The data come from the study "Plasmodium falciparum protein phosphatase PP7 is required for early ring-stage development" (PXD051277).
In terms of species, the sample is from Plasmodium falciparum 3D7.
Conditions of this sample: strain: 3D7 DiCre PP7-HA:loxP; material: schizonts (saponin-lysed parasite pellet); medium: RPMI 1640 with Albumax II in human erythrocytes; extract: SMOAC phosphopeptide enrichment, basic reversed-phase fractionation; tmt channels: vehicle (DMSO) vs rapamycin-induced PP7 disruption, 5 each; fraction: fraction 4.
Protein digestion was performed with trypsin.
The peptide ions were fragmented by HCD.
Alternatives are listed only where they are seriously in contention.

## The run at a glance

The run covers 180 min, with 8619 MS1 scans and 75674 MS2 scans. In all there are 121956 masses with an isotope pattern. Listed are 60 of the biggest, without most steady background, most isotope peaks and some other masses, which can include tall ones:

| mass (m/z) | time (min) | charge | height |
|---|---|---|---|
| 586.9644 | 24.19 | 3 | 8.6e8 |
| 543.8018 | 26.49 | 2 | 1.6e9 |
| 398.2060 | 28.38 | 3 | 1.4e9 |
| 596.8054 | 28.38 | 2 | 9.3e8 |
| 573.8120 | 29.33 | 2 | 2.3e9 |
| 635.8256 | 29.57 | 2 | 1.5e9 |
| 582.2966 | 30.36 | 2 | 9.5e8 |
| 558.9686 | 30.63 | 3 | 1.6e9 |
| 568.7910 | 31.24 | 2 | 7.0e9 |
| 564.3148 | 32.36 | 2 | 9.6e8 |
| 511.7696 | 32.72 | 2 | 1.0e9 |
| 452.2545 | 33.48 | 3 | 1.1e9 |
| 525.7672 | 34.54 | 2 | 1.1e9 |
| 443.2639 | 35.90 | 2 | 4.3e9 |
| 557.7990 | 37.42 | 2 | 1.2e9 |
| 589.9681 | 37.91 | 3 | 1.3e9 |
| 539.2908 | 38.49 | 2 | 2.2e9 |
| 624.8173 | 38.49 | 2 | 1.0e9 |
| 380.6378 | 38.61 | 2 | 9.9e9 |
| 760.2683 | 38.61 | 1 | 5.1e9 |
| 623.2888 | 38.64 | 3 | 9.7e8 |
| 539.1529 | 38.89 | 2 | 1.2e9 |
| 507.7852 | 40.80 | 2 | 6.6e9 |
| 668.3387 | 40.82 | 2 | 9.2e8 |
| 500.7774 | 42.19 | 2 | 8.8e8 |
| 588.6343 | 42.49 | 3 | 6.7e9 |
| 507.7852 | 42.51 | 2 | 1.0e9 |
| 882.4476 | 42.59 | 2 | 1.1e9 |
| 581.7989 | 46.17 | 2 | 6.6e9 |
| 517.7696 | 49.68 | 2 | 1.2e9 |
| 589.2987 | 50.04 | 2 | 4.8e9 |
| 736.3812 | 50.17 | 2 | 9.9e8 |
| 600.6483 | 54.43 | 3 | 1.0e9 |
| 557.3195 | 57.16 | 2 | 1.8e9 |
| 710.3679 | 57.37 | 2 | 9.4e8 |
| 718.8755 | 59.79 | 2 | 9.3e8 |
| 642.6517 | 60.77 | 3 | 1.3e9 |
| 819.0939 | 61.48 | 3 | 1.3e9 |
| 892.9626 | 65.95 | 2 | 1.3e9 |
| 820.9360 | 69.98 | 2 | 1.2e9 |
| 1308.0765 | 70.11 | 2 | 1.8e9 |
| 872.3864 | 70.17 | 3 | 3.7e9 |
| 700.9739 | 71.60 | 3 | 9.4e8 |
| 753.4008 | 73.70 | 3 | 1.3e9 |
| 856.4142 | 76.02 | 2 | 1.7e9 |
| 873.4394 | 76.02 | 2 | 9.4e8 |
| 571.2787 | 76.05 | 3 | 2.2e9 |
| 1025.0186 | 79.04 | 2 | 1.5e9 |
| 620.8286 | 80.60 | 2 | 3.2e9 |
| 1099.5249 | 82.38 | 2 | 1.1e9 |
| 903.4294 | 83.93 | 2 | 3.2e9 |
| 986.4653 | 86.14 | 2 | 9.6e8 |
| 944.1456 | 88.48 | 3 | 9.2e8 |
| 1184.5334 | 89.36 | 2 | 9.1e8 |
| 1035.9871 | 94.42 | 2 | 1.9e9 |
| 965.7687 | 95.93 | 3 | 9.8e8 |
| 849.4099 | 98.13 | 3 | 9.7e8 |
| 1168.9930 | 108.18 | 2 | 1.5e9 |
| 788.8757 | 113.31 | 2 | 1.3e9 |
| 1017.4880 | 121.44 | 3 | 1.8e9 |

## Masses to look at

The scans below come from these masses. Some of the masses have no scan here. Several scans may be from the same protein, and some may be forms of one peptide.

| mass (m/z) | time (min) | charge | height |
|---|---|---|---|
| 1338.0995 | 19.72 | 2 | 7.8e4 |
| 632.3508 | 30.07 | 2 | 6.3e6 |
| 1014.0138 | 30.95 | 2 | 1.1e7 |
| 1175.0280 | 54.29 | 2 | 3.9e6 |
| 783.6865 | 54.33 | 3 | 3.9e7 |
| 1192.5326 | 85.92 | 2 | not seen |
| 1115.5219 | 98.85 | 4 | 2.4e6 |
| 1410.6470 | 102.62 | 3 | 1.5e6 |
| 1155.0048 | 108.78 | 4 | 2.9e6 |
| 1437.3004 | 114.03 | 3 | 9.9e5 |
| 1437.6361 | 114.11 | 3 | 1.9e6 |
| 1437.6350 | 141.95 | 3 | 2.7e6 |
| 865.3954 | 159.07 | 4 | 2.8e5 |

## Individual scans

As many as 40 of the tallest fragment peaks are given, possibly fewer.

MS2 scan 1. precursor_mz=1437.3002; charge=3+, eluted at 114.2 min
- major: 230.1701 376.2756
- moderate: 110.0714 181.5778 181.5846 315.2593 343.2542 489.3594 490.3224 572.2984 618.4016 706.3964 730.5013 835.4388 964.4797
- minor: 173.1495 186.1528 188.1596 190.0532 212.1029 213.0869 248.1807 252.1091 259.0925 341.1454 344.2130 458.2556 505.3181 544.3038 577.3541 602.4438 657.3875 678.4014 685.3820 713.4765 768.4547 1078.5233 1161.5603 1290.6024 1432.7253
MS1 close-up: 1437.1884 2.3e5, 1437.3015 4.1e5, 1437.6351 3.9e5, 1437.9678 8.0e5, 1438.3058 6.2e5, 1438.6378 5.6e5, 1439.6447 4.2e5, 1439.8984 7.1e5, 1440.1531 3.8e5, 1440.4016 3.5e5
Hits:
* [TMT6plex]-IFSEEENT[Phospho]EVESAENNHTNS[Phospho]LNPNESC[Carbamidomethyl]DQIIK[TMT6plex]: 20%
* [TMT6plex]-IFSEEENT[Phospho]EVES[Phospho]AENNHTNSLNPNESC[Carbamidomethyl]DQIIK[TMT6plex]: 20%
* [TMT6plex]-IFSEEENTEVES[Phospho]AENNHTNS[Phospho]LNPNESC[Carbamidomethyl]DQIIK[TMT6plex]: 15%
* [TMT6plex]-IFSEEENT[Phospho]EVESAENNHT[Phospho]NSLNPNESC[Carbamidomethyl]DQIIK[TMT6plex]: 15%
* other: 30%
Positional isomers that this scan does not fully resolve.
Source protein: Falstatin (ICP, Q8I333), if the peptide is right
Peak annotations, assuming the first:
110.07: imm(H)
212.10: NP internal
230.17: intact tag
252.11: NH internal
259.09: EE internal
315.26: a1
341.15: PNE internal
343.25: b1
376.28: y1
489.36: y2
490.32: b2
577.35: b3
602.44: y3
678.40: a4
706.40: b4
713.48: y4-17
730.50: y4
835.44: b5
964.48: b6
1078.52: b7
1161.56: b8-98
1290.60: b9-98
1432.73: y10

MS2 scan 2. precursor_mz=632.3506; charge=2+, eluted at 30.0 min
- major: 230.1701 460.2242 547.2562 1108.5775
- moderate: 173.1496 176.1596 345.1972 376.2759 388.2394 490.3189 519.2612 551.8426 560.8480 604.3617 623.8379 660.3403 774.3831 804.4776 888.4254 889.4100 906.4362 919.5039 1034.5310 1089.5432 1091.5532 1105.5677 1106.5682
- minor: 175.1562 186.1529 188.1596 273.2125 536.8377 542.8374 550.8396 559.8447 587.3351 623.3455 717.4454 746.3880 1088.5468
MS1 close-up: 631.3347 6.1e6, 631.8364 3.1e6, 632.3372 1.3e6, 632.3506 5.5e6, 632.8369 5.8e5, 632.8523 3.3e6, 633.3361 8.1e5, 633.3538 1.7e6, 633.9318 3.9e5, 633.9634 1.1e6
Hits:
* [TMT6plex]-DDSINNK[TMT6plex]: 99%
Source protein: Falstatin (ICP, Q8I333)
Peak annotations:
230.17: intact tag
345.20: b1
376.28: y1
460.22: b2
490.32: y2
519.26: a3
547.26: b3
587.34: y3-17
604.36: y3
623.35: prec-18^2
623.84: prec-17^2
660.34: b4
717.45: y4
746.39: a5
774.38: b5
804.48: y5
888.43: b6
919.50: y6

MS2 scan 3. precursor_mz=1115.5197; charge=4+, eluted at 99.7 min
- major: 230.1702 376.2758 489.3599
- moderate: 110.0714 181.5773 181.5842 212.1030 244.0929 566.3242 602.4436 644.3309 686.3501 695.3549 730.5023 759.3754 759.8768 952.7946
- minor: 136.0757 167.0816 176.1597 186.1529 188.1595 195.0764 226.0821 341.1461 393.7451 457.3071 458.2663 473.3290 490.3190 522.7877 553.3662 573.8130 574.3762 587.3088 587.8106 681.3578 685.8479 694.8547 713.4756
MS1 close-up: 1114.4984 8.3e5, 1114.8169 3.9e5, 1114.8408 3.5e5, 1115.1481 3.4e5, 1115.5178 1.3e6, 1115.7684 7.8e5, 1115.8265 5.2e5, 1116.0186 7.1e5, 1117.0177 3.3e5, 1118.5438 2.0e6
Hits:
* [TMT6plex]-ARIFS[Phospho]EEENTEVESAENNHTNSLNPNESC[Carbamidomethyl]DQIIK[TMT6plex] picked at isotope +2: 90%
Source protein: Falstatin (ICP, Q8I333)
Peak annotations:
110.07: imm(H)
212.10: NP internal
226.08: EN-18 internal
230.17: intact tag
244.09: EN internal
341.15: PNE internal
376.28: y1
393.75: b5-98^2
457.31: b2
458.27: b6-98^2
489.36: y2
522.79: b7-98^2
553.37: b3-17
587.31: b8-98^2
587.81: b8-98^2 iso1
602.44: y3
644.33: b9-98^2
694.85: b10-98^2
695.35: b10-98^2 iso1
713.48: y4-17
730.50: y4
759.38: b11-98^2
759.88: b11-98^2 iso1

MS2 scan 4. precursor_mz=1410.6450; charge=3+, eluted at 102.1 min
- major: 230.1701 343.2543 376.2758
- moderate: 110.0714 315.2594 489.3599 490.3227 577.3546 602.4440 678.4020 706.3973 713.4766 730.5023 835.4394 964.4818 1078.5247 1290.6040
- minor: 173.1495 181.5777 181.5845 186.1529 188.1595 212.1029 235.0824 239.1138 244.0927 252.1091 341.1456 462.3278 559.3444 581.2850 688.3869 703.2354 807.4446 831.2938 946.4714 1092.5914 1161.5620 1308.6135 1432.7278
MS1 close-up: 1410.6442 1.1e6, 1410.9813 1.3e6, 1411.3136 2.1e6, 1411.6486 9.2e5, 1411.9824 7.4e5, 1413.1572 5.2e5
Hits:
* [TMT6plex]-IFSEEENTEVESAENNHTNS[Phospho]LNPNESC[Carbamidomethyl]DQIIK[TMT6plex]: 30%
* [TMT6plex]-IFSEEENTEVES[Phospho]AENNHTNSLNPNESC[Carbamidomethyl]DQIIK[TMT6plex]: 25%
* [TMT6plex]-IFSEEENTEVESAENNHT[Phospho]NSLNPNESC[Carbamidomethyl]DQIIK[TMT6plex]: 20%
* [TMT6plex]-IFSEEENT[Phospho]EVESAENNHTNSLNPNESC[Carbamidomethyl]DQIIK[TMT6plex]: 10%
Positional isomers that this scan does not fully resolve.
Source protein: Falstatin (ICP, Q8I333)
Peak annotations, assuming the first:
110.07: imm(H)
212.10: NP internal
230.17: intact tag
239.11: HT internal
244.09: EN internal
252.11: NH internal
315.26: a1
341.15: PNE internal
343.25: b1
376.28: y1
462.33: a2
489.36: y2
490.32: b2
559.34: b3-18
577.35: b3
602.44: y3
678.40: a4
688.39: b4-18
703.24: PNESC[Carbamidomethyl]D internal
706.40: b4
713.48: y4-17
730.50: y4
807.44: a5
835.44: b5
946.47: b6-18
964.48: b6
1078.52: b7
1092.59: y7
1161.56: b8-18
1290.60: b9-18
1308.61: b9
1432.73: y10

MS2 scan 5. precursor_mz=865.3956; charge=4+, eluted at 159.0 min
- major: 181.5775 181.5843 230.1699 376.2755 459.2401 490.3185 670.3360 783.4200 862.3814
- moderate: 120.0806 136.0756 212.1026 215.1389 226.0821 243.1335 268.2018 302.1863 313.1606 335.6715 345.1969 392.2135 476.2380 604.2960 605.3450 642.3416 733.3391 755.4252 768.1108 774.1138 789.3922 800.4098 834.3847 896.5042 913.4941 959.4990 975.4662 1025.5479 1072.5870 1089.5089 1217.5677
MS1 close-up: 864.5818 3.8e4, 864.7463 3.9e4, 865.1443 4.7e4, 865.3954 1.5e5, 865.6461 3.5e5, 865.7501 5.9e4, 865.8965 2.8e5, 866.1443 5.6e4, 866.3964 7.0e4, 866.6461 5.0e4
Hits: no peptide assigned

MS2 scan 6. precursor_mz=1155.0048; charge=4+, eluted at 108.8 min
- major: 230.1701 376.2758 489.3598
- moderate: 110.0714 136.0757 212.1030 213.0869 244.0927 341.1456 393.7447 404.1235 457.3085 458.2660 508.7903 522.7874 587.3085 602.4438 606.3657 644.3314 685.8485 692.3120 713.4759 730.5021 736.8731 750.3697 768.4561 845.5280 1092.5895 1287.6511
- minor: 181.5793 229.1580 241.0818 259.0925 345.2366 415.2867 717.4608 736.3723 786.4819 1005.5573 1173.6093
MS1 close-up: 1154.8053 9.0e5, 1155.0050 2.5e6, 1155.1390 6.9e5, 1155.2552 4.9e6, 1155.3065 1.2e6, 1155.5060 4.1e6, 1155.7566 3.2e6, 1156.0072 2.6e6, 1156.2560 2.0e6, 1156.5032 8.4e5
Hits:
* [TMT6plex]-ARIFS[Phospho]EEENTEVES[Phospho]AENNHTNS[Phospho]LNPNESC[Carbamidomethyl]DQIIK[TMT6plex]: 20%
* [TMT6plex]-ARIFS[Phospho]EEENT[Phospho]EVESAENNHTNS[Phospho]LNPNESC[Carbamidomethyl]DQIIK[TMT6plex]: 15%
* [TMT6plex]-ARIFS[Phospho]EEENTEVES[Phospho]AENNHT[Phospho]NSLNPNESC[Carbamidomethyl]DQIIK[TMT6plex]: 15%
* [TMT6plex]-ARIFS[Phospho]EEENTEVESAENNHT[Phospho]NS[Phospho]LNPNESC[Carbamidomethyl]DQIIK[TMT6plex]: 15%
* other: 35%
Positional isomers that this scan does not fully resolve.
Source protein: Falstatin (ICP, Q8I333), if the peptide is right
Peak annotations, assuming the first:
110.07: imm(H)
212.10: NP internal
229.16: b2^2
230.17: intact tag
241.08: EE-18 internal
244.09: EN internal
259.09: EE internal
341.15: PNE internal
376.28: y1
393.74: b5-98^2
404.12: C[Carbamidomethyl]DQ internal
457.31: b2
458.27: b6-98^2
489.36: y2
522.79: b7-98^2
587.31: b8-98^2
602.44: y3
644.33: b9-98^2
713.48: y4-17
717.46: b4
730.50: y4
786.48: b5-98
845.53: y5
1005.56: y6
1092.59: y7
1173.61: b8-98
1287.65: b9-98

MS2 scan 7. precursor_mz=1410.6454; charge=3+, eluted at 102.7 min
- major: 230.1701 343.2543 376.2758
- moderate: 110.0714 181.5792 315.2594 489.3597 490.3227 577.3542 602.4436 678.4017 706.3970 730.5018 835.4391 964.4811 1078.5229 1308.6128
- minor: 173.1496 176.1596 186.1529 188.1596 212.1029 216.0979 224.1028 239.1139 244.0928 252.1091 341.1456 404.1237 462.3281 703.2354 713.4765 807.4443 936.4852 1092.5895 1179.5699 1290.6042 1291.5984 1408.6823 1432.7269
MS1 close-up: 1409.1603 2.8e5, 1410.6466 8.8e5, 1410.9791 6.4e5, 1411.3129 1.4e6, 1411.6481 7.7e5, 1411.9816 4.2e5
Hits:
* [TMT6plex]-IFSEEENTEVESAENNHTNS[Phospho]LNPNESC[Carbamidomethyl]DQIIK[TMT6plex]: 35%
* [TMT6plex]-IFSEEENTEVES[Phospho]AENNHTNSLNPNESC[Carbamidomethyl]DQIIK[TMT6plex]: 30%
* [TMT6plex]-IFSEEENTEVESAENNHT[Phospho]NSLNPNESC[Carbamidomethyl]DQIIK[TMT6plex]: 20%
Positional isomers that this scan does not fully resolve.
Source protein: Falstatin (ICP, Q8I333)
Peak annotations, assuming the first:
110.07: imm(H)
212.10: NP internal
216.10: NT internal
230.17: intact tag
239.11: HT internal
244.09: EN internal
252.11: NH internal
315.26: a1
341.15: PNE internal
343.25: b1
376.28: y1
404.12: C[Carbamidomethyl]DQ internal
462.33: a2
489.36: y2
490.32: b2
577.35: b3
602.44: y3
678.40: a4
703.24: PNESC[Carbamidomethyl]D internal
706.40: b4
713.48: y4-17
730.50: y4
807.44: a5
835.44: b5
936.49: a6
964.48: b6
1078.52: b7
1092.59: y7
1179.57: b8
1290.60: b9-18
1291.60: b9-17
1308.61: b9
1432.73: y10

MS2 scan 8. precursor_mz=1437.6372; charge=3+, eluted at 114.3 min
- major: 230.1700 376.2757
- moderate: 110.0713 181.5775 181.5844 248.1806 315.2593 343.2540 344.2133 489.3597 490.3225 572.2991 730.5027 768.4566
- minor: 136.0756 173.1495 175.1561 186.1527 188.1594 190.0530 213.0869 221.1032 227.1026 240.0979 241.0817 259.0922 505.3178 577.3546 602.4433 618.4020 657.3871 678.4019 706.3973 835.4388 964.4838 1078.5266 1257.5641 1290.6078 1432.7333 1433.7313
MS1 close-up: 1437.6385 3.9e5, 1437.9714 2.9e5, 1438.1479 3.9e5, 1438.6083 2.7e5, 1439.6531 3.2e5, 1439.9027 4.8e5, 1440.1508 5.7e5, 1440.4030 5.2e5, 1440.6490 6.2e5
Hits:
* [TMT6plex]-IFSEEENT[Phospho]EVESAENNHTNS[Phospho]LNPNESC[Carbamidomethyl]DQIIK[TMT6plex] picked at isotope +1: 15%
* [TMT6plex]-IFSEEENT[Phospho]EVES[Phospho]AENNHTNSLNPNESC[Carbamidomethyl]DQIIK[TMT6plex] picked at isotope +1: 15%
* [TMT6plex]-IFSEEENTEVES[Phospho]AENNHTNS[Phospho]LNPNESC[Carbamidomethyl]DQIIK[TMT6plex] picked at isotope +1: 10%
* [TMT6plex]-IFSEEENT[Phospho]EVESAENNHT[Phospho]NSLNPNESC[Carbamidomethyl]DQIIK[TMT6plex] picked at isotope +1: 10%
* other: 50%
Positional isomers that this scan does not fully resolve.
Source protein: Falstatin (ICP, Q8I333), if the peptide is right
Peak annotations, assuming the first:
110.07: imm(H)
230.17: intact tag
315.26: a1
343.25: b1
376.28: y1
489.36: y2
490.32: b2
577.35: b3
602.44: y3
678.40: a4
706.40: b4
730.50: y4
835.44: b5
964.48: b6
1078.53: b7
1290.61: b9-98
1432.73: y10
1433.73: y10 iso1

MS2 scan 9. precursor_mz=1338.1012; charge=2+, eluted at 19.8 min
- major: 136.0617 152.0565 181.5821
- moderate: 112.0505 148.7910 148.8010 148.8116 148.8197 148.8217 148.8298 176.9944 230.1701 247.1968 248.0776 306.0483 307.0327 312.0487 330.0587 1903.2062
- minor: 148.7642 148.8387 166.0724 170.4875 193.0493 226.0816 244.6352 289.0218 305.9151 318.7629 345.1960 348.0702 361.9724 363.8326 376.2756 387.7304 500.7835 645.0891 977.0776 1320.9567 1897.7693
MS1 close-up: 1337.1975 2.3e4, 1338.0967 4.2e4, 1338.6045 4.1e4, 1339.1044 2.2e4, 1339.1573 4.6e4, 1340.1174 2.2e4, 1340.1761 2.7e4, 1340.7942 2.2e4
Hits: unassigned

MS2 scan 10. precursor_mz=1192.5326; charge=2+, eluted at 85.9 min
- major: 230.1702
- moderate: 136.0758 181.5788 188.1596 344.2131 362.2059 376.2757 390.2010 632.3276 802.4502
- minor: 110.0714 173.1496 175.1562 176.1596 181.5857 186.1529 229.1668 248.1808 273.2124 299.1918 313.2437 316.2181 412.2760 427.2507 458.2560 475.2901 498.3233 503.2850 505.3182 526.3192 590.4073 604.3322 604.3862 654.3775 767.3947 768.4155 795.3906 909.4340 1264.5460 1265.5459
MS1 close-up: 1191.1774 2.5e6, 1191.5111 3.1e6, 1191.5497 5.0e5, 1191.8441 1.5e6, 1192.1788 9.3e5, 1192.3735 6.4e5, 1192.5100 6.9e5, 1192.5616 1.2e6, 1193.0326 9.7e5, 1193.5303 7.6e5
Hits: none found

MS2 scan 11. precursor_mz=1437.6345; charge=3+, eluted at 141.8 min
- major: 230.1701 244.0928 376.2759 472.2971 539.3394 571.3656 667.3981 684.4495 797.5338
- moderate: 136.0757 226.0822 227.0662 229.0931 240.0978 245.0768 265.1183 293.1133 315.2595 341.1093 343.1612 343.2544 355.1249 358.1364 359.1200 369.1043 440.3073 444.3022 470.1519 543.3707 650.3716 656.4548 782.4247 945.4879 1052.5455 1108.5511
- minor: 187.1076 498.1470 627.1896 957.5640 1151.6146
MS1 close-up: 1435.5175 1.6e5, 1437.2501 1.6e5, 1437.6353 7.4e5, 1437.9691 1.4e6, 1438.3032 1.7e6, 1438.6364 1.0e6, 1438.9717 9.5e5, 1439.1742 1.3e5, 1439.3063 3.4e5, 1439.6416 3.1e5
Hits:
* [TMT6plex]-IEVLLC[Carbamidomethyl]S[Phospho]DDEEYEQNEDVQDINNEYYDQYK[TMT6plex]: 80%
* [TMT6plex]-IEVLLC[Carbamidomethyl]SDDEEY[Phospho]EQNEDVQDINNEYYDQYK[TMT6plex]: 10%
Positional isomers that this scan does not fully resolve.
Source protein: mRNA 5'-phosphatase (PF3D7_0322100, C0H484)
Peak annotations, assuming the first:
136.08: imm(Y)
226.08: NE-18 internal
227.07: DE-18 internal
229.09: NN internal
230.17: intact tag
244.09: NE internal
245.08: DE internal
265.12: EY-28 internal
293.11: EY internal
315.26: a1
341.11: NED-18 internal
343.16: DVQ internal
343.25: b1
358.14: NNE internal
359.12: NED internal
376.28: y1
444.30: a2
472.30: b2
539.34: y2
543.37: a3
571.37: b3
650.37: y3-17
656.45: a4
667.40: y3
684.45: b4
782.42: y4
797.53: b5
945.49: y5
957.56: b6
1108.55: y6

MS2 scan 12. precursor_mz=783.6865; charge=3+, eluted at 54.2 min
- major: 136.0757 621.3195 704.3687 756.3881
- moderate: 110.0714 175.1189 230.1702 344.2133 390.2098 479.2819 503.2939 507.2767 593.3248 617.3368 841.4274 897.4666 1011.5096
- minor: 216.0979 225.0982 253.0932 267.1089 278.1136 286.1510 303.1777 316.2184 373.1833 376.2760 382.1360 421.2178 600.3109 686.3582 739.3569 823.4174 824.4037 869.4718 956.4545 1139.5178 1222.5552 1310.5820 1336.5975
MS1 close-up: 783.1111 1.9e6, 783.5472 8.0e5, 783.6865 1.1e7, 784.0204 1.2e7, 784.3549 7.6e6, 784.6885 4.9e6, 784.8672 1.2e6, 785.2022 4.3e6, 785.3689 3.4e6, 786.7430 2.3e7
Hits:
* [TMT6plex]-NYNYLNTS[Phospho]NDHSNLSQR: 90%
* [TMT6plex]-NYNYLNT[Phospho]SNDHSNLSQR: 5%
Positional isomers that this scan does not fully resolve.
Source protein: Uncharacterized protein (PF3D7_0514900, Q8I3V9)
Peak annotations, assuming the first:
110.07: imm(H)
136.08: imm(Y)
175.12: y1
216.10: NT internal
225.10: HS internal
230.17: intact tag
253.09: DH internal
278.11: YN internal
286.15: y2-17
303.18: y2
316.22: a1
344.21: b1
373.18: y3-17
390.21: y3
421.22: y7^2
479.28: a2
503.29: y4
507.28: b2
593.32: a3
600.31: y5-17
617.34: y5
621.32: b3
686.36: y6-18
704.37: y6
823.42: y7-18
824.40: y7-17
841.43: y7
869.47: a5
897.47: b5
956.45: y8
1011.51: b6
1139.52: y10-98

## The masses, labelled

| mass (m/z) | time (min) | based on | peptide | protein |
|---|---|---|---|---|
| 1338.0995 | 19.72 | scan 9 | no label | - |
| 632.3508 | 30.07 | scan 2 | [TMT6plex]-DDSINNK[TMT6plex] | ICP |
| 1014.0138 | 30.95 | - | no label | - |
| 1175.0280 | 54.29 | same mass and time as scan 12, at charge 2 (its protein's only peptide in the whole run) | [TMT6plex]-NYNYLNTS[Phospho]NDHSNLSQR (site uncertain) | Uncharacterized protein (Q8I3V9) (rests on one peptide) |
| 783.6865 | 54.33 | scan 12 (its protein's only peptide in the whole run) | [TMT6plex]-NYNYLNTS[Phospho]NDHSNLSQR (site uncertain) | Uncharacterized protein (Q8I3V9) (rests on one peptide) |
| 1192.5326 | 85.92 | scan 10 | no label | - |
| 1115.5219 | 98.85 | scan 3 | [TMT6plex]-ARIFS[Phospho]EEENTEVESAENNHTNSLNPNESC[Carbamidomethyl]DQIIK[TMT6plex] picked at isotope +2 | ICP |
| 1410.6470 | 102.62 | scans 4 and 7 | [TMT6plex]-IFSEEENTEVESAENNHTNS[Phospho]LNPNESC[Carbamidomethyl]DQIIK[TMT6plex] (site uncertain) | ICP |
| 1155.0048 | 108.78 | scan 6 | [TMT6plex]-ARIFS[Phospho]EEENTEVES[Phospho]AENNHTNS[Phospho]LNPNESC[Carbamidomethyl]DQIIK[TMT6plex] (only a guess) | ICP, if the peptide is right |
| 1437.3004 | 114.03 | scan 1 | [TMT6plex]-IFSEEENT[Phospho]EVESAENNHTNS[Phospho]LNPNESC[Carbamidomethyl]DQIIK[TMT6plex] (only a guess) | ICP, if the peptide is right |
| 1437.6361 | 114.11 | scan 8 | [TMT6plex]-IFSEEENT[Phospho]EVESAENNHTNS[Phospho]LNPNESC[Carbamidomethyl]DQIIK[TMT6plex] picked at isotope +1 (only a guess) | ICP, if the peptide is right |
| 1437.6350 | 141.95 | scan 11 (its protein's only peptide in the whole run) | [TMT6plex]-IEVLLC[Carbamidomethyl]S[Phospho]DDEEYEQNEDVQDINNEYYDQYK[TMT6plex] (site uncertain) | mRNA 5'-phosphatase (C0H484) (rests on one peptide) |
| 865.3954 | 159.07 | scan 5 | no label | - |

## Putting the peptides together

- Scans 2, 3, 4 and 7: 3 peptides of Falstatin (ICP, Q8I333). These scans cover residues 224-257 and 342-348 of its 413 residues. Scans 1, 6 and 8 may belong here too.